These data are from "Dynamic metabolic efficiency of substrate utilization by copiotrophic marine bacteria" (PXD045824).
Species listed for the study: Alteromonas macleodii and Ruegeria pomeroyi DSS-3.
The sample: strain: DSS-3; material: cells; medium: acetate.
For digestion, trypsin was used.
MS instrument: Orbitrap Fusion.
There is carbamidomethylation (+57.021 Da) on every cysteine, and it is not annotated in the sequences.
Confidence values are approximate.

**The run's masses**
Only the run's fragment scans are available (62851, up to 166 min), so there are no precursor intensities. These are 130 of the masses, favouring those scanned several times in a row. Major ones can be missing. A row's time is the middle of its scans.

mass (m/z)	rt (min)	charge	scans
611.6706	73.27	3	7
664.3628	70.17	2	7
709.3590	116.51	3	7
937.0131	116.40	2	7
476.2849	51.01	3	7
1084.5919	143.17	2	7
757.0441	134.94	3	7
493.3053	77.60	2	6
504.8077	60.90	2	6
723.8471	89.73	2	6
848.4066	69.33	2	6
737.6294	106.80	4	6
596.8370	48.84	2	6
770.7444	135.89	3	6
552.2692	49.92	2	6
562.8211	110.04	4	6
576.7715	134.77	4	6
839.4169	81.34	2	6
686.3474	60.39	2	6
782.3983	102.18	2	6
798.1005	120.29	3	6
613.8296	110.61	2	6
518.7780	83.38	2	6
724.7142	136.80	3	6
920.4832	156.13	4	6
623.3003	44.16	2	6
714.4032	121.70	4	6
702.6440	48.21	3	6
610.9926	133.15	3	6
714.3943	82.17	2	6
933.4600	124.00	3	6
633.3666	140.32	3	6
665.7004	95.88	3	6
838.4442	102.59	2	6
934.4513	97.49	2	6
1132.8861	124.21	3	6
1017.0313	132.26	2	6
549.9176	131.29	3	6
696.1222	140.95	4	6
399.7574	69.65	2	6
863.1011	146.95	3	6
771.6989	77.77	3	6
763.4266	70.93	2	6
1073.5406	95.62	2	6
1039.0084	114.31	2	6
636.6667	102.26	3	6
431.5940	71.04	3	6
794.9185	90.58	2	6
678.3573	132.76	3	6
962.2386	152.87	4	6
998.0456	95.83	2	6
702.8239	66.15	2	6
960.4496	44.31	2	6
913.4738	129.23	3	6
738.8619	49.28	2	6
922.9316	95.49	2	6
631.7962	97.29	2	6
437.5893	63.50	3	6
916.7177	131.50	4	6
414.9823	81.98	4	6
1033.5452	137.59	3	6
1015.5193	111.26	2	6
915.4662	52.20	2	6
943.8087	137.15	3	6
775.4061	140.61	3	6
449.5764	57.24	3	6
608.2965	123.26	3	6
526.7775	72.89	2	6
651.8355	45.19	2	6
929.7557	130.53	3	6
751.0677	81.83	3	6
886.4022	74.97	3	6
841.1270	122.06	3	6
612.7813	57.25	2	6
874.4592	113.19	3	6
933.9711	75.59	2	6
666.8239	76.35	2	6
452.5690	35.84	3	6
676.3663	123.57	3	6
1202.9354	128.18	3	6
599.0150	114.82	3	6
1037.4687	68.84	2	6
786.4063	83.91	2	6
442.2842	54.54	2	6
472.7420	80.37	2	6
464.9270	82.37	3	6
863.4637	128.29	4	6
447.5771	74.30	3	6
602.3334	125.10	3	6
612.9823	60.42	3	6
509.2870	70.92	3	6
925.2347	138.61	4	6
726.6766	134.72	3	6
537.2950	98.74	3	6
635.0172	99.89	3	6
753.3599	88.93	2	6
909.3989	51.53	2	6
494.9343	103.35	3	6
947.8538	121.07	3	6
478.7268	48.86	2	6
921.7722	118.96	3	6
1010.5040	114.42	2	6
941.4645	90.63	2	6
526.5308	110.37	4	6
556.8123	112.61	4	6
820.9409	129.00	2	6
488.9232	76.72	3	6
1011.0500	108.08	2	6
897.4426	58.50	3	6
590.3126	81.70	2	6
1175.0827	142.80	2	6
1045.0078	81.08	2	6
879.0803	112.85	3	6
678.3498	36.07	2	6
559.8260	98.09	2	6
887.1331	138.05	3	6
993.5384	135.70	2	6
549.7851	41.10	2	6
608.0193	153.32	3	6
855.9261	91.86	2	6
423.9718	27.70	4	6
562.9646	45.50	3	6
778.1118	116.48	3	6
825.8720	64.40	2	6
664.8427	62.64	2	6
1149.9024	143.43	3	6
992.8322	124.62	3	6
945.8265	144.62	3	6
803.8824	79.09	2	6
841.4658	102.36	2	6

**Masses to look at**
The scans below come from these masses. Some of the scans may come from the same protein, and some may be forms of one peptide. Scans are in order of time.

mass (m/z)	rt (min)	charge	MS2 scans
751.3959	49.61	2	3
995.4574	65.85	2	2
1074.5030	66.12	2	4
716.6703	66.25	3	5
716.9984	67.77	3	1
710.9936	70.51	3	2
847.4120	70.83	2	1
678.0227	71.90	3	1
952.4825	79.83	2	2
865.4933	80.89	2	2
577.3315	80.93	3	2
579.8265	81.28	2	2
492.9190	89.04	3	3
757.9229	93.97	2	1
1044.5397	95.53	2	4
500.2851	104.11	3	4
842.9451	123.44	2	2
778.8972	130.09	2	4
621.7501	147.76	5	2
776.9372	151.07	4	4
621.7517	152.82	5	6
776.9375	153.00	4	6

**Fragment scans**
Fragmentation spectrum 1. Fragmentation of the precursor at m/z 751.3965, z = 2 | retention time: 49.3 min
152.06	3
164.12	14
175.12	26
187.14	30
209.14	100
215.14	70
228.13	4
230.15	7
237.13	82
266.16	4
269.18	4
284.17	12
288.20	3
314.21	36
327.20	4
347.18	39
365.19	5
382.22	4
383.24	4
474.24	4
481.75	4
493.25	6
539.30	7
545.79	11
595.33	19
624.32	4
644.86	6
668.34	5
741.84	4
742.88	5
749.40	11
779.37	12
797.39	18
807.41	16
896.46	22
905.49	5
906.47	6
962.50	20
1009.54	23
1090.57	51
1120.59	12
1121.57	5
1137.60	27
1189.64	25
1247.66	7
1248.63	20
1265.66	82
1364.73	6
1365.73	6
Assigned peaks:
  175.12 y1
  209.14 a2
  228.13 internal VQ
  237.13 b2
  288.20 y2
  347.18 b3-H2O
  365.19 b3
  493.25 b4
  539.30 y4
  624.32 y10-H2O++
  668.34 y5
  742.88 precursor-NH3++
  779.37 y6-H2O
  797.39 y6
  896.46 y7
  1009.54 y8
  1137.60 y9
  1247.66 y10-H2O
  1248.63 y10-NH3
  1265.66 y10
  1364.73 y11
  1365.73 y11 isotope
Best candidate: HVQQLVEENHLR (99%)
Source protein: Isocitrate dehydrogenase [NADP] (icd, Q5LKR6)

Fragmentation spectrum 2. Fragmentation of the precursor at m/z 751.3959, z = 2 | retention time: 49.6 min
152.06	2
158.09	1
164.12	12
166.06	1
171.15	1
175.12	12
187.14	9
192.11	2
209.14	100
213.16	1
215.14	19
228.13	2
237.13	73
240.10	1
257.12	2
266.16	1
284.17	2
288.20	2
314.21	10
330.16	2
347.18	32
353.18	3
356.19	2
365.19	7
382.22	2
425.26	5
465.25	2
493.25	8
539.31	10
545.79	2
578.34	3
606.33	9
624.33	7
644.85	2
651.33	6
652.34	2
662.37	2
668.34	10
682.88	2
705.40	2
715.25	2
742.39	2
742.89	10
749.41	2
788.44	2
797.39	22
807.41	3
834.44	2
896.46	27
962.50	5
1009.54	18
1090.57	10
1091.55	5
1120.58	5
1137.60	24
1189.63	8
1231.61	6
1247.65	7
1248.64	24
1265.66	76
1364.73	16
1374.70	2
Same precursor as scan 1 and at about the same time. Recurring here: scan 1's y4, y5, y6, y7, y8, y9, y10 and y11.
Assigned peaks:
  158.09 y1-NH3
  175.12 y1
  209.14 a2
  213.16 internal LV
  228.13 internal VQ
  237.13 b2
  257.12 internal QQ
  288.20 y2
  347.18 b3-H2O
  356.19 internal VQQ
  365.19 b3
  425.26 y3
  465.25 a4
  493.25 b4
  539.31 y4
  578.34 a5
  606.33 b5
  624.33 y10-H2O++
  651.33 y5-NH3
  668.34 y5
  705.40 b6
  742.39 precursor-H2O++
  742.89 precursor-NH3++
  797.39 y6
  834.44 b7
  896.46 y7
  1009.54 y8
  1120.58 y9-NH3
  1137.60 y9
  1247.65 y10-H2O
  1248.64 y10-NH3
  1265.66 y10
  1364.73 y11
Best candidate: HVQQLVEENHLR (99%)
Source protein: Isocitrate dehydrogenase [NADP] (icd, Q5LKR6)

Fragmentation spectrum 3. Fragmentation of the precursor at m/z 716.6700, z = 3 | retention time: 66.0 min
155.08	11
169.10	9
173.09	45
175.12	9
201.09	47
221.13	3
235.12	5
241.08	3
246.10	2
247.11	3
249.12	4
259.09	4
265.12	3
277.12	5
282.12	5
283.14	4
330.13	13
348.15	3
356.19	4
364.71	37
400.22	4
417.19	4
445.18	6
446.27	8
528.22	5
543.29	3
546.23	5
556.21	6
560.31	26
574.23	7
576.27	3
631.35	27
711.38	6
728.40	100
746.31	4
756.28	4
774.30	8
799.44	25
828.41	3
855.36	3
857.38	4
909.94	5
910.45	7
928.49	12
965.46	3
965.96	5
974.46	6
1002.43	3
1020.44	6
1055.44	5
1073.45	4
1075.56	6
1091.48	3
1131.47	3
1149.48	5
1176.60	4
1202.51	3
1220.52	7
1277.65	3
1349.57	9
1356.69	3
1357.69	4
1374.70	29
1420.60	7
Assigned peaks:
  169.10 internal AP
  173.09 a2
  175.12 y1
  201.09 b2
  221.13 internal TF-CO
  235.12 internal HP
  241.08 internal EE-H2O
  249.12 internal TF
  259.09 internal EE
  277.12 internal FE
  282.12 internal GSH
  283.14 internal PAN
  330.13 b3
  348.15 internal FEA
  356.19 y7-NH3++
  364.71 y7++
  400.22 y8++
  445.18 internal YGSH
  446.27 y4
  528.22 b10-H2O++
  543.29 y5-NH3
  560.31 y5
  576.27 internal PTTFE
  631.35 y6
  711.38 y7-NH3
  728.40 y7
  746.31 a7
  774.30 b7
  799.44 y8
  828.41 y16++
  909.94 y17++
  910.45 y17++ isotope
  928.49 y9
  965.46 y18-H2O++
  965.96 y18-H2O++ isotope
  974.46 y18++
  1055.44 b10-H2O
  1073.45 b10
  1075.56 y10
  1176.60 y11
  1202.51 b11-H2O
  1220.52 b11
  1277.65 y12
  1349.57 b12
  1356.69 y13-H2O
  1357.69 y13-H2O isotope
  1374.70 y13
  1420.60 b13
Best candidate: AEEYGSHPTTFEAPANGTIR (99%)
Source protein: Isocitrate dehydrogenase [NADP] (icd, Q5LKR6)

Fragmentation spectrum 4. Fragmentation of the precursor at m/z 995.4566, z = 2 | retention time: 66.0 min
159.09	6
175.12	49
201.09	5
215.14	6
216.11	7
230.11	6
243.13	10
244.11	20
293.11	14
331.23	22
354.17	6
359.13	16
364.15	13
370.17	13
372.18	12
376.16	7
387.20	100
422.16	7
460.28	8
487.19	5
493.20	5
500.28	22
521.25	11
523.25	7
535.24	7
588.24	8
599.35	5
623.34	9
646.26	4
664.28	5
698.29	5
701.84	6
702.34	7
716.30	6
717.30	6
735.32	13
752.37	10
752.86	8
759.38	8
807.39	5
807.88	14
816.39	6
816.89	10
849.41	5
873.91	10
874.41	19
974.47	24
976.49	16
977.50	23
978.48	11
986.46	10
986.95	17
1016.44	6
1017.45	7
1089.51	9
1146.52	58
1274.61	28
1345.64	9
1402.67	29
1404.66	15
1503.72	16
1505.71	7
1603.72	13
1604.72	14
Assigned peaks:
  159.09 imm(W)
  175.12 y1
  216.11 a2
  230.11 internal QT
  244.11 b2
  359.13 b3
  370.17 y3-NH3
  387.20 y3
  487.19 b4
  500.28 y4
  588.24 b5
  599.35 y5
  698.29 b7-H2O
  701.84 y13++
  702.34 y13++ isotope
  716.30 b7
  752.37 y14++
  759.38 y6
  807.39 y15-H2O++
  807.88 y15-NH3++
  816.39 y15++
  873.91 y16++
  874.41 y16++ isotope
  974.47 y8
  986.46 precursor-H2O++
  986.95 precursor-NH3++
  1016.44 b10
  1017.45 b10 isotope
  1089.51 y9
  1146.52 y10
  1274.61 y11
  1345.64 y12
  1402.67 y13
  1503.72 y14
  1603.72 b15
  1604.72 b15 isotope
Best candidate: GWDQTGAKGDTNCVIPDR (99%)
Source protein: Isocitrate dehydrogenase [NADP] (icd, Q5LKR6)

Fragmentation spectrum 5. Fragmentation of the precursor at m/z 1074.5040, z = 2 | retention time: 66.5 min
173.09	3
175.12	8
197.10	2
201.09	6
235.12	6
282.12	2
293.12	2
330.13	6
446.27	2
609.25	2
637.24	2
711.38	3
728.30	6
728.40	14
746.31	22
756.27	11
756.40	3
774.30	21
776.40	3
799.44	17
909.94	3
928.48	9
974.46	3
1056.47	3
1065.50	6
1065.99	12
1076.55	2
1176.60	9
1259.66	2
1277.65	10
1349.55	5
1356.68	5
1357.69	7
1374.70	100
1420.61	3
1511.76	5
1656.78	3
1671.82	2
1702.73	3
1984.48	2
Same neutral mass as scan 3, at another charge. The peaks in common include that scan's y7, y8, y9, y11, y12, y13, y17++ and y18++.
Assigned peaks:
  173.09 a2
  175.12 y1
  201.09 b2
  235.12 internal HP
  282.12 internal GSH
  330.13 b3
  446.27 y4
  609.25 a6
  637.24 b6
  711.38 y7-NH3
  728.40 y7
  746.31 a7
  774.30 b7
  799.44 y8
  909.94 y17++
  928.48 y9
  974.46 y18++
  1065.50 precursor-H2O++
  1065.99 precursor-NH3++
  1176.60 y11
  1277.65 y12
  1349.55 b12
  1356.68 y13-H2O
  1357.69 y13-NH3
  1374.70 y13
  1420.61 b13
  1511.76 y14
  1702.73 b16
Best candidate: AEEYGSHPTTFEAPANGTIR (99%)
Source protein: Isocitrate dehydrogenase [NADP] (icd, Q5LKR6)

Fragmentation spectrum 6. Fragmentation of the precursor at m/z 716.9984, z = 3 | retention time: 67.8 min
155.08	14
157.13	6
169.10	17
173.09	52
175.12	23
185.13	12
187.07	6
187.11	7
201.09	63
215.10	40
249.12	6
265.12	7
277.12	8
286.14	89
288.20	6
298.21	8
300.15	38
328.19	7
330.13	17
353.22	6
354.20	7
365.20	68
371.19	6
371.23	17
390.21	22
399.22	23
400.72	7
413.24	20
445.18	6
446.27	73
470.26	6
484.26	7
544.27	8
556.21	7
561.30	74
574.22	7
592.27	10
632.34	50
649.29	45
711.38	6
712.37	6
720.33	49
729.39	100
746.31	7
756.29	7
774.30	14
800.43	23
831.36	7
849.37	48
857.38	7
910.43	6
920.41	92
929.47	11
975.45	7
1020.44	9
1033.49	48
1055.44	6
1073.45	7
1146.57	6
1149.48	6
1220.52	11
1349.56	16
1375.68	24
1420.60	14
Assigned peaks:
  169.10 internal AP
  173.09 a2
  175.12 y1
  187.07 internal AD
  201.09 b2
  249.12 internal TF
  277.12 internal FE
  288.20 y2
  300.15 internal PTT
  330.13 b3
  365.20 y7++
  400.72 y8++
  445.18 internal YGSH
  446.27 y4
  544.27 y5-NH3
  561.30 y5
  632.34 y6
  711.38 y7-H2O
  729.39 y7
  746.31 a7
  756.29 b7-H2O
  774.30 b7
  800.43 y8
  910.43 y17++
  929.47 y9
  1055.44 b10-H2O
  1073.45 b10
  1220.52 b11
  1349.56 b12
  1375.68 y13
  1420.60 b13
Best candidate: AEEYGSHPTTFEAPADGTIR (99%)
Source protein: Isocitrate dehydrogenase [NADP] (icd, Q5LKR6) (or a close relative)
Apparently also in the isolation window: VDALLAEAGSDNTR (2+), giving b2 215.10, b3 286.14, y3 390.21, b4 399.22, y5 592.27, y6 649.29, y7 720.33, y8 849.37, y9 920.41, y10 1033.49, y11 1146.57

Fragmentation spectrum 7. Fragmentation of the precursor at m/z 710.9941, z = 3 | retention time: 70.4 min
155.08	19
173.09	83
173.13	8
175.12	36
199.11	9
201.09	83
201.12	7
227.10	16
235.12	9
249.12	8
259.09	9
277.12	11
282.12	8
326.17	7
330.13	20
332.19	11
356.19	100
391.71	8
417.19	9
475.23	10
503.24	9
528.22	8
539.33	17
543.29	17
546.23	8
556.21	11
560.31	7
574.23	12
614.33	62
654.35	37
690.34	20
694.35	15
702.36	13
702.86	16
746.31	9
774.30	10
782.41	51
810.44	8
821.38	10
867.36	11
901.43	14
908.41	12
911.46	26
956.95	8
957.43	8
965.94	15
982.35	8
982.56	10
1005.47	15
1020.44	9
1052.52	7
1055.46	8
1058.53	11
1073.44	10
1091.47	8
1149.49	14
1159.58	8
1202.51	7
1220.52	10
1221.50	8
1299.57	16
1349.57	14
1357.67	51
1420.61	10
Compared with scan 3, the neutral mass is about 17.03 Da lighter. The peaks in common include scan 3's b2, b3, b7, b10, b11, b12, b13 and y1. Moved by the same mass, divided by the ion's charge: scan 3's y5 to 543.29, y6 to 614.33, y7++ to 356.19, y8 to 782.41, y8++ to 391.71.
Assigned peaks:
  173.09 a2
  175.12 y1
  199.11 internal PT
  201.09 b2
  235.12 internal HP
  249.12 internal TF
  259.09 internal EE
  277.12 internal FE
  282.12 internal GSH
  330.13 b3
  356.19 y7++
  391.71 y8++
  528.22 b10-H2O++
  543.29 y5
  614.33 y6
  694.35 y7-NH3
  746.31 a7
  774.30 b7
  782.41 y8
  901.43 y17++
  911.46 y9
  956.95 y18-H2O++
  957.43 y18-NH3++
  965.94 y18++
  1058.53 y10
  1073.44 b10
  1159.58 y11
  1202.51 b11-H2O
  1220.52 b11
  1349.57 b12
  1357.67 y13
  1420.61 b13
Best candidate: AEEYGSHPTTFEAPAN[-17.0265]GTIR (70%)
Source protein: Isocitrate dehydrogenase [NADP] (icd, Q5LKR6), if the peptide is right

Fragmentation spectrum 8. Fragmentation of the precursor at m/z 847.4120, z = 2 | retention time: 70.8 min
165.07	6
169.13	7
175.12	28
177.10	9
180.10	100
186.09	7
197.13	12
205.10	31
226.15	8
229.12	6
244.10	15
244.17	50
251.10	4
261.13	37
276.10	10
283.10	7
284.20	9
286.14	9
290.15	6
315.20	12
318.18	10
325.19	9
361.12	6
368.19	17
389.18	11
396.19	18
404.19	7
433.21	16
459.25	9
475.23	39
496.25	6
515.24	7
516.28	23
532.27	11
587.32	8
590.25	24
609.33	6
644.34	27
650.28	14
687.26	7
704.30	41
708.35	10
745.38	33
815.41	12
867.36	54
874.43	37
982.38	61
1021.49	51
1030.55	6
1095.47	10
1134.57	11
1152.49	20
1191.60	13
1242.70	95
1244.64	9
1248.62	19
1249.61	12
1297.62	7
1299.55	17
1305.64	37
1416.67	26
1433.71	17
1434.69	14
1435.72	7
Assigned peaks:
  186.09 internal GAG
  197.13 b2-CH4SO
  226.15 y2-H2O
  244.17 y2
  261.13 b2
  315.20 y3
  318.18 internal GLF
  325.19 b3-CH4SO
  389.18 b3
  459.25 y5
  496.25 b6-CH4SO
  516.28 y6
  587.32 y7
  609.33 b7-CH4SO
  644.34 y8
  708.35 y16-H2O++
  745.38 y9
  815.41 precursor-CH4SO++
  874.43 y10
  1021.49 y11
  1134.57 y12
  1191.60 y13
  1248.62 y14
  1305.64 y15
  1416.67 y16-NH3
  1433.71 y16
Best candidate: LM[+15.9949]QGGGLFETGAGGSAPK (99%)
Source protein: Isocitrate dehydrogenase [NADP] (icd, Q5LKR6)

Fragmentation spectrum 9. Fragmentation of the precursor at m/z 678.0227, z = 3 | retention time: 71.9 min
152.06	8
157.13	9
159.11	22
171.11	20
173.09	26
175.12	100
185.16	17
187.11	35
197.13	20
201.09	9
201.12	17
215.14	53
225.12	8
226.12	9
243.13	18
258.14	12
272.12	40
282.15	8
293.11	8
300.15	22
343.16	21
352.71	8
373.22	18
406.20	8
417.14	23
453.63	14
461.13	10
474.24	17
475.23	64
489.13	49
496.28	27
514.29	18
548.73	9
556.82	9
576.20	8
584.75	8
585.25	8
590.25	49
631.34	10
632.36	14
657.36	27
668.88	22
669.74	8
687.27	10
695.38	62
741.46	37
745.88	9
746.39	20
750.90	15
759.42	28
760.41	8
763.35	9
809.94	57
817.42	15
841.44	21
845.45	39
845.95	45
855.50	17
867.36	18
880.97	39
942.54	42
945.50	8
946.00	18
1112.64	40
Assigned peaks:
  272.12 b3
  343.16 b4
  373.22 y3-NH3
  496.28 y8++
  695.38 y12++
  750.90 y13-NH3++
  759.42 y13++
  809.94 y14++
  845.45 y15++
  845.95 y15++ isotope
  880.97 y16++
  945.50 y17++
Best candidate: AAEAATQGILDFNRSPSRK (90%)
Source protein: Isocitrate dehydrogenase [NADP] (icd, Q5LKR6)
Apparently also in the isolation window: EIGLSNPIRVEK (2+), giving b2 243.13, b3 300.15, y6 741.46, y7 855.50, y8 942.54, y10 1112.64

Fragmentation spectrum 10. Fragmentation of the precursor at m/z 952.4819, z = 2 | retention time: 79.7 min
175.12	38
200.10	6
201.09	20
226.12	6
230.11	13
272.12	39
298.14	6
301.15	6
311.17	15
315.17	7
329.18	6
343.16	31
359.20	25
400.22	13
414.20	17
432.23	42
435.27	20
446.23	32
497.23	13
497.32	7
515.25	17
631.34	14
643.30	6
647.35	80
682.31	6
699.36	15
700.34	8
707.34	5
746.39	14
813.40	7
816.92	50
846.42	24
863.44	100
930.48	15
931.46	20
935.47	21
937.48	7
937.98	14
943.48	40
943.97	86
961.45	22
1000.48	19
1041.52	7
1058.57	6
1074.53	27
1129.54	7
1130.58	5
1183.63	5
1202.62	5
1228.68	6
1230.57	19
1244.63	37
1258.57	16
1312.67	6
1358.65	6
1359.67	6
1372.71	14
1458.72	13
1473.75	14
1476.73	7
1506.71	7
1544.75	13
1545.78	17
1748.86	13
Compared with scan 9, this peptide measures about 128.10 Da lighter. Shared peaks include that scan's b3 and b4. Moved by the same mass, divided by the ion's charge: that scan's y12++ to 631.34 (y11++ here), y16++ to 816.92 (y15++ here).
Assigned peaks:
  175.12 y1
  201.09 internal AE
  230.11 internal TQ
  272.12 b3
  301.15 internal ATQ
  315.17 a4
  343.16 b4
  359.20 y3
  400.22 internal TQGI
  414.20 b5
  446.23 y4
  497.23 b6-H2O
  515.25 b6
  631.34 y11++
  643.30 b7
  682.31 b8-H2O
  699.36 y6-NH3
  700.34 b8
  813.40 b9
  816.92 y15++
  846.42 y7-NH3
  863.44 y7
  943.48 precursor-H2O++
  943.97 precursor-NH3++
  961.45 y8-NH3
  1041.52 b11
  1074.53 y9-NH3
  1244.63 y11-NH3
  1372.71 y12-NH3
  1458.72 b14
  1473.75 y13-NH3
  1545.78 b15
Best candidate: AAEAATQGILDFNRSPSR (99%)
Source protein: Isocitrate dehydrogenase [NADP] (icd, Q5LKR6)

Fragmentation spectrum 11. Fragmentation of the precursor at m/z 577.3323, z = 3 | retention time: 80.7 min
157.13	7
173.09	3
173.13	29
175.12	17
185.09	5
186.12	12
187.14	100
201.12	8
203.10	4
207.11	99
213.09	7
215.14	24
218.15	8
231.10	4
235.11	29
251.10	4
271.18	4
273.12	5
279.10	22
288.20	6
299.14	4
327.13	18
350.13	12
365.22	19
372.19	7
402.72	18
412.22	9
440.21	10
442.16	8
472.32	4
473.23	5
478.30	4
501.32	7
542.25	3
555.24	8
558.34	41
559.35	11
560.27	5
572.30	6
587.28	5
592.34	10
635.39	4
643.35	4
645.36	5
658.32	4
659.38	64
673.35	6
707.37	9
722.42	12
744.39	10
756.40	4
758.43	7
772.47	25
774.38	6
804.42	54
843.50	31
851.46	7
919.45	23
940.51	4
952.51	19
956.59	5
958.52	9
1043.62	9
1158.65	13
Assigned peaks:
  175.12 y1
  187.14 a2
  215.14 b2
  271.18 y2-NH3
  273.12 internal TGN
  288.20 y2
  372.19 internal AGKD
  501.32 y4
  558.34 y5
  659.38 y6
  758.43 y15++
  772.47 y7
  843.50 y8
  940.51 b10-H2O
  956.59 y9
  958.52 b10
  1043.62 y10
  1158.65 y11
Best candidate: TITAGKDSIAITGNVLR (99%)
Source protein: Isocitrate dehydrogenase [NADP] (icd, Q5LKR6)

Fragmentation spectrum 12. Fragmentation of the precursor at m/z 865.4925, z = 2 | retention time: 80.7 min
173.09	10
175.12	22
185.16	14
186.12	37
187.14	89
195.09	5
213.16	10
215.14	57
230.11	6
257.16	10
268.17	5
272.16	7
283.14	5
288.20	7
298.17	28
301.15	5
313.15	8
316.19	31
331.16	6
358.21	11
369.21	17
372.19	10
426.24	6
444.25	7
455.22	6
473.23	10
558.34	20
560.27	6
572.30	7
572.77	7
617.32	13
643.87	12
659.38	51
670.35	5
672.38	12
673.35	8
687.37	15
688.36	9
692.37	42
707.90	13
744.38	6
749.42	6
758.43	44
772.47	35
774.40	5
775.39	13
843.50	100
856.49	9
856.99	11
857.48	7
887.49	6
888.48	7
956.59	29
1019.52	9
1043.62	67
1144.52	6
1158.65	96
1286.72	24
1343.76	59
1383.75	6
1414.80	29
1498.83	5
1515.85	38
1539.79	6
Same neutral mass as scan 11, at another charge and at about the same time. The peaks in common include that scan's y5, y6, y7, y8, y9, y10, y11 and y15++.
Assigned peaks:
  173.09 internal TA
  175.12 y1
  185.16 internal VL-CO
  186.12 internal GK
  187.14 a2
  213.16 internal VL
  215.14 b2
  230.11 internal TAG
  257.16 internal AGK
  272.16 internal SIA
  288.20 y2
  298.17 b3-H2O
  301.15 internal GKD
  313.15 internal KDS-H2O
  316.19 b3
  331.16 internal KDS
  358.21 internal TAGK
  369.21 b4-H2O
  372.19 internal AGKD
  426.24 b5-H2O
  444.25 b5
  558.34 y5
  643.87 y12++
  659.38 y6
  672.38 y13++
  687.37 b7
  707.90 y14++
  749.42 y15-H2O++
  758.43 y15++
  772.47 y7
  774.40 b8
  843.50 y8
  856.49 precursor-H2O++
  856.99 precursor-H2O++ isotope
  887.49 b9
  956.59 y9
  1043.62 y10
  1158.65 y11
  1343.76 y13
  1414.80 y14
  1498.83 y15-NH3
  1515.85 y15
Best candidate: TITAGKDSIAITGNVLR (99%)
Source protein: Isocitrate dehydrogenase [NADP] (icd, Q5LKR6)

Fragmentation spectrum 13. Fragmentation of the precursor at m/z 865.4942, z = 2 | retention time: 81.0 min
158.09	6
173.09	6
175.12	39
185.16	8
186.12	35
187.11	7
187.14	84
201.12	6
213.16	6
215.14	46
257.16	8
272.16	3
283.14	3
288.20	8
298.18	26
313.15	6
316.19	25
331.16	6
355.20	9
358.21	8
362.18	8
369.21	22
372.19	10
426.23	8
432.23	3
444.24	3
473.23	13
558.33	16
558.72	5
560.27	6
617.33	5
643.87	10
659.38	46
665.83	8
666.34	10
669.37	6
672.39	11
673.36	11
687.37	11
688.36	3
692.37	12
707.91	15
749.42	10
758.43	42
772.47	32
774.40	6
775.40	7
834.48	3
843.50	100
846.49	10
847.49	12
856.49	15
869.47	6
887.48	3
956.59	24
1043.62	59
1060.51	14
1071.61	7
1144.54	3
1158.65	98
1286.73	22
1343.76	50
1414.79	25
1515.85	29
Same neutral mass as scan 11, in a different charge state and at about the same time. Recurring here: scan 11's y5, y6, y7, y8, y9, y10, y11 and y15++.
Assigned peaks:
  158.09 y1-NH3
  173.09 internal TA
  175.12 y1
  185.16 internal VL-CO
  186.12 internal GK
  187.14 a2
  201.12 internal SI
  213.16 internal VL
  215.14 b2
  257.16 internal AGK
  272.16 internal SIA
  288.20 y2
  298.18 b3-H2O
  313.15 internal KDS-H2O
  316.19 b3
  331.16 internal KDS
  358.21 internal TAGK
  369.21 b4-H2O
  372.19 internal AGKD
  426.23 b5-H2O
  444.24 b5
  558.33 y5
  643.87 y12++
  659.38 y6
  672.39 y13++
  687.37 b7
  707.91 y14++
  749.42 y15-H2O++
  758.43 y15++
  772.47 y7
  774.40 b8
  843.50 y8
  856.49 precursor-H2O++
  869.47 b9-H2O
  887.48 b9
  956.59 y9
  1043.62 y10
  1071.61 b11
  1158.65 y11
  1286.73 y12
  1343.76 y13
  1414.79 y14
  1515.85 y15
Best candidate: TITAGKDSIAITGNVLR (99%)
Source protein: Isocitrate dehydrogenase [NADP] (icd, Q5LKR6)

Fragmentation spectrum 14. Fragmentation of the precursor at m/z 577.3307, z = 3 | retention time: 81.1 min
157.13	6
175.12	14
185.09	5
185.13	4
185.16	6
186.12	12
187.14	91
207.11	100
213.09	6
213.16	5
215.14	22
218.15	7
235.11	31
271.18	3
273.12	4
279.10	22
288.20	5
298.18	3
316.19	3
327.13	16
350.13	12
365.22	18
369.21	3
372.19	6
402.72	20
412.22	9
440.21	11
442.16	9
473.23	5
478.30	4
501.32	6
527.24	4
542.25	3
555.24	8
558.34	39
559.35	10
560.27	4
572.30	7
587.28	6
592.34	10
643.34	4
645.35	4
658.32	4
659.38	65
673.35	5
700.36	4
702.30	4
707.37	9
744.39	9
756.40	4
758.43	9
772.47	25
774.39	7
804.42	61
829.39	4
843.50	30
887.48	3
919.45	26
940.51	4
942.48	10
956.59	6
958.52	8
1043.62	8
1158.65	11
The same neutral mass as scan 12, in a different charge state and at about the same time. Recurring here: that scan's y5, y6, y7, y8, y9, y10, y11 and y15++.
Assigned peaks:
  157.13 internal IA-CO
  175.12 y1
  185.13 internal IA
  185.16 internal VL-CO
  186.12 internal GK
  187.14 a2
  213.16 internal VL
  215.14 b2
  271.18 y2-NH3
  273.12 internal TGN
  288.20 y2
  298.18 b3-H2O
  316.19 b3
  369.21 b4-H2O
  372.19 internal AGKD
  558.34 y5
  659.38 y6
  758.43 y15++
  772.47 y7
  843.50 y8
  887.48 b9
  940.51 b10-H2O
  956.59 y9
  958.52 b10
  1043.62 y10
  1158.65 y11
Best candidate: TITAGKDSIAITGNVLR (99%)
Source protein: Isocitrate dehydrogenase [NADP] (icd, Q5LKR6)

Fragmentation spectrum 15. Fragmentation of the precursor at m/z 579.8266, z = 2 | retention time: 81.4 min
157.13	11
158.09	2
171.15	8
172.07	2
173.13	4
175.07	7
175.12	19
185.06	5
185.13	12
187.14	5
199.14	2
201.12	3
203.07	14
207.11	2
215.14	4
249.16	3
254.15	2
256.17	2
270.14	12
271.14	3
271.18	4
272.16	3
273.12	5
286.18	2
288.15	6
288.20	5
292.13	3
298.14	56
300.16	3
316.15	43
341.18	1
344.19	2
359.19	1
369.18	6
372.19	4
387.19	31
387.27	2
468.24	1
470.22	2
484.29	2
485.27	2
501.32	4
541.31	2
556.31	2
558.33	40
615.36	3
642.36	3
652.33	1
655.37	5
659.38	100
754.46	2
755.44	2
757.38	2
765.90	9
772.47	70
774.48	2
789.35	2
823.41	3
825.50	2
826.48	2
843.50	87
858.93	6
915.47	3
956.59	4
Relative to scan 14, the neutral mass is about 571.33 Da lighter. Recurring here: that scan's y1, y2, y5, y6, y7, y8 and y9. Shifted by that mass: scan 14's b9 to 316.15 (b3 here), b10 to 387.19 (b4 here).
Assigned peaks:
  157.13 internal IA-CO
  158.09 y1-NH3
  172.07 internal GN
  173.13 internal SI-CO
  175.07 a2
  175.12 y1
  185.06 b2-H2O
  185.13 internal IA
  187.14 internal IT-CO
  201.12 internal SI
  203.07 b2
  215.14 internal IT
  254.15 internal SIA-H2O
  271.14 internal GNV
  271.18 y2-NH3
  272.16 internal SIA
  273.12 internal TGN
  286.18 internal AIT
  288.15 a3
  288.20 y2
  298.14 b3-H2O
  316.15 b3
  359.19 a4
  369.18 b4-H2O
  372.19 internal TGNV
  387.19 b4
  387.27 y3
  484.29 y4-NH3
  501.32 y4
  541.31 y5-NH3
  558.33 y5
  642.36 y6-NH3
  659.38 y6
  754.46 y7-H2O
  755.44 y7-NH3
  772.47 y7
  825.50 y8-H2O
  826.48 y8-NH3
  843.50 y8
  956.59 y9
Best candidate: DSIAITGNVLR (99%)
Source protein: Isocitrate dehydrogenase [NADP] (icd, Q5LKR6)

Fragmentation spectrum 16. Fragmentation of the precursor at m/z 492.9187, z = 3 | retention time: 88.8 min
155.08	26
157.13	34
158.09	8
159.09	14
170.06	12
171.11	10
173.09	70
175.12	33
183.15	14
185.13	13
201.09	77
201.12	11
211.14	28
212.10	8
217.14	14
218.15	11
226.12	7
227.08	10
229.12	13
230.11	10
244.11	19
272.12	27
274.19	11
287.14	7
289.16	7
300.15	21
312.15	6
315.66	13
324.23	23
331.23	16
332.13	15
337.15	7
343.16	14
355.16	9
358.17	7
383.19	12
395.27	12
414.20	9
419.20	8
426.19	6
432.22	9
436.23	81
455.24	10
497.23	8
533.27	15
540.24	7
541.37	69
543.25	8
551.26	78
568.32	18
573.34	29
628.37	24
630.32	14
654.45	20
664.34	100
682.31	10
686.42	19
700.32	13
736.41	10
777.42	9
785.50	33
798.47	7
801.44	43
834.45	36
Compared with scan 10, the neutral mass is about 427.21 Da lighter. Shared peaks include scan 10's b3, b4, b5, b8 and y1. Moved by the same mass: that scan's y7 to 436.23 (y3 here).
Assigned peaks:
  158.09 y1-NH3
  175.12 y1
  272.12 b3
  287.14 internal TQG
  289.16 y2
  343.16 b4
  358.17 internal ATQG
  414.20 b5
  419.20 y3-NH3
  436.23 y3
  497.23 b6-H2O
  551.26 y4
  664.34 y5
  682.31 b8-H2O
  700.32 b8
  777.42 y6
  834.45 y7
Best candidate: AAEAATQGILDFNR (99%)
Source protein: Isocitrate dehydrogenase [NADP] (icd, Q5LKR6)

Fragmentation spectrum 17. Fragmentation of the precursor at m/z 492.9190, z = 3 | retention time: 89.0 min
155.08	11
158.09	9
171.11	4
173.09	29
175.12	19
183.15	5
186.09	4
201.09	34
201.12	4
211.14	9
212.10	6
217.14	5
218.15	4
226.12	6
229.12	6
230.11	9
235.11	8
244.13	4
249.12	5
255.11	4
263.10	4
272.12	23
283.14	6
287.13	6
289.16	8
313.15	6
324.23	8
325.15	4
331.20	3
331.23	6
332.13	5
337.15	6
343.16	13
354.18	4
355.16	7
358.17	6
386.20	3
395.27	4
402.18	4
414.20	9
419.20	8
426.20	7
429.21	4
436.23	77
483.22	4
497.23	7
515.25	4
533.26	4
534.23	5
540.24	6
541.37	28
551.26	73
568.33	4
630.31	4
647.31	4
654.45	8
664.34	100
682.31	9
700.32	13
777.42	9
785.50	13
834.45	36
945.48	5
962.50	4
Same precursor as scan 16 and at about the same time. Recurring here: scan 16's b8, y1, y2, y3, y4, y5, y6 and y7.
Assigned peaks:
  155.08 internal AT-H2O
  158.09 y1-NH3
  171.11 internal GI
  173.09 internal AT
  175.12 y1
  186.09 internal QG
  201.09 internal AE
  201.12 internal LD-CO
  212.10 internal TQ-H2O
  229.12 internal LD
  230.11 internal TQ
  235.11 internal DF-CO
  244.13 a3
  263.10 internal DF
  272.12 b3
  287.13 internal TQG
  289.16 y2
  325.15 b4-H2O
  343.16 b4
  358.17 internal ATQG
  386.20 a5
  414.20 b5
  419.20 y3-NH3
  436.23 y3
  497.23 b6-H2O
  515.25 b6
  534.23 y4-NH3
  551.26 y4
  647.31 y5-NH3
  664.34 y5
  682.31 b8-H2O
  700.32 b8
  777.42 y6
  834.45 y7
  945.48 y8-NH3
  962.50 y8
Best candidate: AAEAATQGILDFNR (99%)
Source protein: Isocitrate dehydrogenase [NADP] (icd, Q5LKR6)

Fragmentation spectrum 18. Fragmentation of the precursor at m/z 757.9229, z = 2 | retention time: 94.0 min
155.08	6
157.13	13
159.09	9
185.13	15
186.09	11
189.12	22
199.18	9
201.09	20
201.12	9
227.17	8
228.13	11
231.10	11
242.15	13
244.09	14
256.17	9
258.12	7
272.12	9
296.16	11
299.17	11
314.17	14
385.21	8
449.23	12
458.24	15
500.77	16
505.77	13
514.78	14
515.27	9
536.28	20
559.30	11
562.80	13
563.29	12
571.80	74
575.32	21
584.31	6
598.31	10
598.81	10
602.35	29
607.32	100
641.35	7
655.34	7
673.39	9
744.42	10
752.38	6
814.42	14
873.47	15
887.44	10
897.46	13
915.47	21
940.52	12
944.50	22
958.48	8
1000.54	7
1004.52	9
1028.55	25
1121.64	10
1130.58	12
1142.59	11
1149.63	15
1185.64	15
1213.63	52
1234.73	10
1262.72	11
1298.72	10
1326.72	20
Assigned peaks:
  157.13 internal AI-CO
  185.13 internal AI
  186.09 internal NA
  189.12 y2
  199.18 internal II-CO
  227.17 internal II
  228.13 internal LN
  256.17 b3
  299.17 internal LNA
  449.23 b9-H2O++
  458.24 b9++
  505.77 b10-H2O++
  514.78 b10++
  559.30 b5
  562.80 b11-H2O++
  563.29 b11-NH3++
  571.80 b11++
  598.31 b12-H2O++
  598.81 b12-NH3++
  607.32 b12++
  814.42 b8
  897.46 b9-H2O
  915.47 b9
  1028.55 b10
  1142.59 b11
  1149.63 b12-CH4SO
  1185.64 a12
  1213.63 b12
  1262.72 b13-CH4SO
  1298.72 a13
  1326.72 b13
Best candidate: AAIM[+15.9949]RPSATLNAIIG (99%)
Source protein: Isocitrate dehydrogenase [NADP] (icd, Q5LKR6)
Apparently also in the isolation window: EALAWAEAAPASLSK (2+), giving b2 201.09, b3 314.17, b4 385.21, y6 602.35, y7 673.39, y8 744.42, y9 873.47, y10 944.50, y11 1130.58

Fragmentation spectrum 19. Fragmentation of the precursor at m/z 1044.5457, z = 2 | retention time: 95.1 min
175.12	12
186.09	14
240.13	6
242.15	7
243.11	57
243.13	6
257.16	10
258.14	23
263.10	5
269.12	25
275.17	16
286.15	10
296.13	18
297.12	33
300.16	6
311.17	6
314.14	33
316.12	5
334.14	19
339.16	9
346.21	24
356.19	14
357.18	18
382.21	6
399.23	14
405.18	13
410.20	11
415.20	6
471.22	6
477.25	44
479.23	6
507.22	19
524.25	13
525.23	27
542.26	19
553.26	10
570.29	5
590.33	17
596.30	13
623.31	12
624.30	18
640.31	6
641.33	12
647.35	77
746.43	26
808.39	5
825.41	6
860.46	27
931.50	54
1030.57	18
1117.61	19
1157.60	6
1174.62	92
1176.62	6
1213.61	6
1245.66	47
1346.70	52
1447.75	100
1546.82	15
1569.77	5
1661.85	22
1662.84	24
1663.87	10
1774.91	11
Assigned peaks:
  186.09 b2
  242.15 internal GAL
  243.11 b3
  257.16 y2-H2O
  258.14 y2-NH3
  275.17 y2
  286.15 a4
  296.13 b4-H2O
  297.12 b4-NH3
  300.16 internal ALD
  314.14 b4
  346.21 y3
  356.19 internal NGAL
  357.18 internal GALD
  410.20 b5-NH3
  477.25 y4
  524.25 b6-H2O
  525.23 b6-NH3
  542.26 b6
  590.33 y5
  623.31 b7-H2O
  624.30 b7-NH3
  641.33 b7
  647.35 y6
  746.43 y7
  825.41 b9-H2O
  860.46 y8
  931.50 y9
  1030.57 y10
  1117.61 y11
  1157.60 y12-NH3
  1174.62 y12
  1245.66 y13
  1346.70 y14
  1447.75 y15
  1546.82 y16
  1661.85 y17
  1662.84 y17 isotope
  1774.91 y18
Best candidate: ANGALDVTTAGSVANVGLMAQK (99%)
Source protein: Isocitrate dehydrogenase [NADP] (icd, Q5LKR6)

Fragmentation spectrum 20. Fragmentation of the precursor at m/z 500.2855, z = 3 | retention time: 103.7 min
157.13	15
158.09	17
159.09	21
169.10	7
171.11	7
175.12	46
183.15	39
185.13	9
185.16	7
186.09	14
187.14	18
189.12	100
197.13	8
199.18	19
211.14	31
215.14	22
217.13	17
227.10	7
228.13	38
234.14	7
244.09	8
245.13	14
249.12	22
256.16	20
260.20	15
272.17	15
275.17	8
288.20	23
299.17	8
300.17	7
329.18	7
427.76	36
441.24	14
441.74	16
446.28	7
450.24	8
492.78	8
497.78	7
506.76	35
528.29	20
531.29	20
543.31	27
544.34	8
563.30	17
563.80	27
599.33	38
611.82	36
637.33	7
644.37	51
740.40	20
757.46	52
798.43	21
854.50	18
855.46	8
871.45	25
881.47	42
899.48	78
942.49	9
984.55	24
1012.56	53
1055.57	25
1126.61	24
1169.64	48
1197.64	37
Against scan 18, this peptide measures about 16.00 Da lighter. Shared peaks include scan 18's b3 and y2. Shifted by that mass, divided by the ion's charge: that scan's b5 to 543.31, b8 to 798.43, b9 to 899.48, b9++ to 450.24, b10 to 1012.56.
Assigned peaks:
  171.11 y2-H2O
  189.12 y2
  256.16 b3
  299.17 internal LNA
  329.18 internal TLN
  441.24 b9-H2O++
  450.24 b9++
  497.78 b10-H2O++
  543.31 b5
  563.80 b11++
  599.33 b12++
  798.43 b8
  881.47 b9-H2O
  899.48 b9
  1012.56 b10
  1126.61 b11
  1197.64 b12
Best candidate: AAIMRPSATLNAIIG (99%)
Source protein: Isocitrate dehydrogenase [NADP] (icd, Q5LKR6)

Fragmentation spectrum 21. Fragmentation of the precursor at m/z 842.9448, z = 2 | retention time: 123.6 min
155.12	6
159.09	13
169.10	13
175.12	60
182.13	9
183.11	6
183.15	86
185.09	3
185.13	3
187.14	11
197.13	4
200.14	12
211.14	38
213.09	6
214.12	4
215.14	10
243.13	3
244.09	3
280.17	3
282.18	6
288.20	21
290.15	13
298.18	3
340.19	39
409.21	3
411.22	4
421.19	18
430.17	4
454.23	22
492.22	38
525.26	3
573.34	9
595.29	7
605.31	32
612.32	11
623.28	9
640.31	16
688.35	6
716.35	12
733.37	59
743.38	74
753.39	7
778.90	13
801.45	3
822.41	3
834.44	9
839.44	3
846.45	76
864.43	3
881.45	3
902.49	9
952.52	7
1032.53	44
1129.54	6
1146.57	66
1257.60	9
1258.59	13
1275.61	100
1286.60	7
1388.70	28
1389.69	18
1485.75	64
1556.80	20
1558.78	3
Assigned peaks:
  159.09 imm(W)
  169.10 internal AP
  175.12 y1
  182.13 b2-H2O
  183.11 b2-NH3
  183.15 internal PI-CO
  185.13 internal LA
  200.14 b2
  211.14 internal PI
  215.14 internal IE-CO
  243.13 internal IE
  244.09 internal EN
  280.17 b3-NH3
  282.18 internal API
  290.15 y2
  340.19 internal PIE
  411.22 internal APIE
  421.19 y3
  430.17 internal ENW
  454.23 internal PIEN
  492.22 y4
  605.31 y5
  640.31 internal PIENW
  716.35 y6-NH3
  733.37 y6
  743.38 y12++
  753.39 internal PIENWI
  778.90 y13++
  822.41 b7-NH3
  834.44 precursor-NH3++
  839.44 b7
  846.45 y7
  952.52 b8
  1032.53 y8
  1129.54 y9-NH3
  1146.57 y9
  1257.60 y10-H2O
  1258.59 y10-NH3
  1275.61 y10
  1388.70 y11
  1485.75 y12
  1556.80 y13
Best candidate: KAPIENWIQLAMDR (99%)
Source protein: Isocitrate dehydrogenase [NADP] (icd, Q5LKR6)

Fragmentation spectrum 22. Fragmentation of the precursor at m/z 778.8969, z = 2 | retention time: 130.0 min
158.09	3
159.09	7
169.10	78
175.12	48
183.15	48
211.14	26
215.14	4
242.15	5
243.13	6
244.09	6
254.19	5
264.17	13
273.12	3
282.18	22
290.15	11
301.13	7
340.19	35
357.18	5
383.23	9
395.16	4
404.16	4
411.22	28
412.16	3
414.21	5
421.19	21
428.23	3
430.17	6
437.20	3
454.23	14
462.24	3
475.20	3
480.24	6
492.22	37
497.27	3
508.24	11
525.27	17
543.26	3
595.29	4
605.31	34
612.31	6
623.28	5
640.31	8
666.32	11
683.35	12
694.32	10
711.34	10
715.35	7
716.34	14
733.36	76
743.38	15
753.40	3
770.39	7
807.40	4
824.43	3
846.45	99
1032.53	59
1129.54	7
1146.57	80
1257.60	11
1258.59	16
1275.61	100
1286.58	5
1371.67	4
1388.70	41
Relative to scan 21, the neutral mass is about 128.10 Da lighter. Shared peaks include scan 21's y5, y6, y7, y8, y9, y10, y11 and y12++. Shifted by that mass: scan 21's b7 to 711.34 (b6 here), b8 to 824.43 (b7 here).
Assigned peaks:
  158.09 y1-NH3
  159.09 imm(W)
  169.10 b2
  175.12 y1
  183.15 internal PI-CO
  211.14 internal PI
  215.14 internal IE-CO
  242.15 internal IQ
  243.13 internal IE
  244.09 internal EN
  254.19 a3
  264.17 b3-H2O
  273.12 y2-NH3
  282.18 b3
  290.15 y2
  301.13 internal NW
  340.19 internal PIE
  357.18 internal IEN
  383.23 a4
  404.16 y3-NH3
  411.22 b4
  412.16 internal ENW-H2O
  414.21 internal NWI
  421.19 y3
  428.23 internal WIQ
  430.17 internal ENW
  454.23 internal PIEN
  475.20 y4-NH3
  492.22 y4
  497.27 a5
  508.24 b5-NH3
  525.27 b5
  543.26 internal IENW
  605.31 y5
  640.31 internal PIENW
  683.35 a6
  694.32 b6-NH3
  711.34 b6
  715.35 y6-H2O
  716.34 y6-NH3
  733.36 y6
  743.38 y12++
  753.40 internal PIENWI
  770.39 precursor-NH3++
  807.40 b7-NH3
  824.43 b7
  846.45 y7
  1032.53 y8
  1129.54 y9-NH3
  1146.57 y9
  1257.60 y10-H2O
  1258.59 y10-NH3
  1275.61 y10
  1371.67 y11-NH3
  1388.70 y11
Best candidate: APIENWIQLAMDR (99%)
Source protein: Isocitrate dehydrogenase [NADP] (icd, Q5LKR6)

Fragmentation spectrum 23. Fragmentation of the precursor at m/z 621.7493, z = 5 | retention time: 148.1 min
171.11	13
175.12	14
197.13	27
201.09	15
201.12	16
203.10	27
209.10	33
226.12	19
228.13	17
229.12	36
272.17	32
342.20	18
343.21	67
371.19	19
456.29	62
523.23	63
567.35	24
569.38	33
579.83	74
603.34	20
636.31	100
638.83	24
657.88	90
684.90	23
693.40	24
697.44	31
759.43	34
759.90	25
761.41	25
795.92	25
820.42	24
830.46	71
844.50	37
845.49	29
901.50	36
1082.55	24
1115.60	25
Assigned peaks:
  171.11 internal VA
  175.12 y1
  197.13 internal PV
  201.09 internal EA
  209.10 b2
  228.13 internal AGV
  272.17 y2
  342.20 internal VLE
  343.21 y3
  456.29 y4
  523.23 b5
  569.38 y5
  579.83 y10++
  636.31 b6
  657.88 y12++
  693.40 y13++
  697.44 y6
  820.42 b8
  844.50 y7
  1082.55 b10
Best candidate: AHDAQLIAYVKPVLEAAGVADKFQILAPR (99%)
Source protein: Isocitrate dehydrogenase [NADP] (icd, Q5LKR6)

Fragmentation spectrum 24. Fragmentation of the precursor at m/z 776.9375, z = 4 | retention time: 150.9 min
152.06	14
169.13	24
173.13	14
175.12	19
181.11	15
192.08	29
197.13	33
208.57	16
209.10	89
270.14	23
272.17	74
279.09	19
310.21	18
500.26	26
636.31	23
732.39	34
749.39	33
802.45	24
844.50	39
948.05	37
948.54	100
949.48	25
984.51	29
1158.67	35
The same neutral mass as scan 23, in a different charge state, but 3 min later. The peaks in common include scan 23's b2, b6, y1, y2 and y7.
Assigned peaks:
  169.13 internal PV-CO
  175.12 y1
  181.11 a2
  197.13 internal PV
  209.10 b2
  272.17 y2
  310.21 internal PVL
  636.31 b6
  749.39 b7
  844.50 y7
  948.05 y18++
  1158.67 y10
Best candidate: AHDAQLIAYVKPVLEAAGVADKFQILAPR (90%)
Source protein: Isocitrate dehydrogenase [NADP] (icd, Q5LKR6)

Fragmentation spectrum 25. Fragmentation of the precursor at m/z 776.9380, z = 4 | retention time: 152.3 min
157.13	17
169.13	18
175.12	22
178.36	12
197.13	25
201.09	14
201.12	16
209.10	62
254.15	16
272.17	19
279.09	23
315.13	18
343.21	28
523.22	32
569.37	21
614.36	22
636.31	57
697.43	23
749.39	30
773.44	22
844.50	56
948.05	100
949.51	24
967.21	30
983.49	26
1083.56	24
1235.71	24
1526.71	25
Same precursor as scan 24. Shared peaks include that scan's b2, b6, b7, y1, y2, y7 and y18++.
Assigned peaks:
  169.13 internal PV-CO
  175.12 y1
  197.13 internal PV
  201.09 internal EA
  209.10 b2
  272.17 y2
  315.13 internal DAQ
  343.21 y3
  523.22 b5
  569.37 y5
  636.31 b6
  697.43 y6
  749.39 b7
  844.50 y7
  948.05 y18++
  983.49 b9
Best candidate: AHDAQLIAYVKPVLEAAGVADKFQILAPR (90%)
Source protein: Isocitrate dehydrogenase [NADP] (icd, Q5LKR6)

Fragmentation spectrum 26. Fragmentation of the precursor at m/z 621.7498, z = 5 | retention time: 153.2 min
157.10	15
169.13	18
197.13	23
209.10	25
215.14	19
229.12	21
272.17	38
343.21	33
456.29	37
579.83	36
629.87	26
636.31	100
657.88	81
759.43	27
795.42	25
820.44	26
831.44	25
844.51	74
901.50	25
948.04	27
The same precursor as scan 23, but 5 min later. The peaks in common include that scan's b6, b8, y2, y3, y4, y7, y10++ and y12++.
Assigned peaks:
  157.10 internal GV
  169.13 internal PV-CO
  197.13 internal PV
  209.10 b2
  272.17 y2
  343.21 y3
  456.29 y4
  579.83 y10++
  636.31 b6
  657.88 y12++
  820.44 b8
  844.51 y7
  948.04 y18++
Best candidate: AHDAQLIAYVKPVLEAAGVADKFQILAPR (90%)
Source protein: Isocitrate dehydrogenase [NADP] (icd, Q5LKR6)

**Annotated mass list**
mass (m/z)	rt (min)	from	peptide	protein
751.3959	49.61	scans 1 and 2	HVQQLVEENHLR	icd
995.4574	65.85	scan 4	GWDQTGAKGDTNCVIPDR	icd
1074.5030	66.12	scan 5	AEEYGSHPTTFEAPANGTIR	icd
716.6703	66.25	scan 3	AEEYGSHPTTFEAPANGTIR	icd
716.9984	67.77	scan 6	AEEYGSHPTTFEAPADGTIR	icd (or a close relative)
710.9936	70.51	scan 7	AEEYGSHPTTFEAPAN[-17.0265]GTIR (uncertain)	icd, if the peptide is right
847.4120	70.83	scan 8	LM[+15.9949]QGGGLFETGAGGSAPK	icd
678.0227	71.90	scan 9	AAEAATQGILDFNRSPSRK	icd
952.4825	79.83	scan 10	AAEAATQGILDFNRSPSR	icd
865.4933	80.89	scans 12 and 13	TITAGKDSIAITGNVLR	icd
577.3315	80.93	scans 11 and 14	TITAGKDSIAITGNVLR	icd
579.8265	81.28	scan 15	DSIAITGNVLR	icd
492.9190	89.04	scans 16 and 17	AAEAATQGILDFNR	icd
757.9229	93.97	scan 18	AAIM[+15.9949]RPSATLNAIIG	icd
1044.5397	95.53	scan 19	ANGALDVTTAGSVANVGLMAQK	icd
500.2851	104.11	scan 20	AAIMRPSATLNAIIG	icd
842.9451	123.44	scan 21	KAPIENWIQLAMDR	icd
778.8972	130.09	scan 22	APIENWIQLAMDR	icd
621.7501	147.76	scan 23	AHDAQLIAYVKPVLEAAGVADKFQILAPR	icd
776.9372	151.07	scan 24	AHDAQLIAYVKPVLEAAGVADKFQILAPR	icd
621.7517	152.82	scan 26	AHDAQLIAYVKPVLEAAGVADKFQILAPR	icd
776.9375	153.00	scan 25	AHDAQLIAYVKPVLEAAGVADKFQILAPR	icd

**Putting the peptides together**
- Scans 1, 2, 3, 4, 5, 6, 8, 9, 10, 11, 12, 13, 14, 15, 16, 17, 18, 19, 20, 21, 22, 23, 24, 25 and 26: 15 peptides of Isocitrate dehydrogenase [NADP] (icd, Q5LKR6). These scans cover residues 363-380, 395-436, 463-476, 493-521, 530-546, 570-599, 631-649 and 723-737 of its 737 residues. 1 of the peptides could also come from a close relative. Scan 7 may belong here too.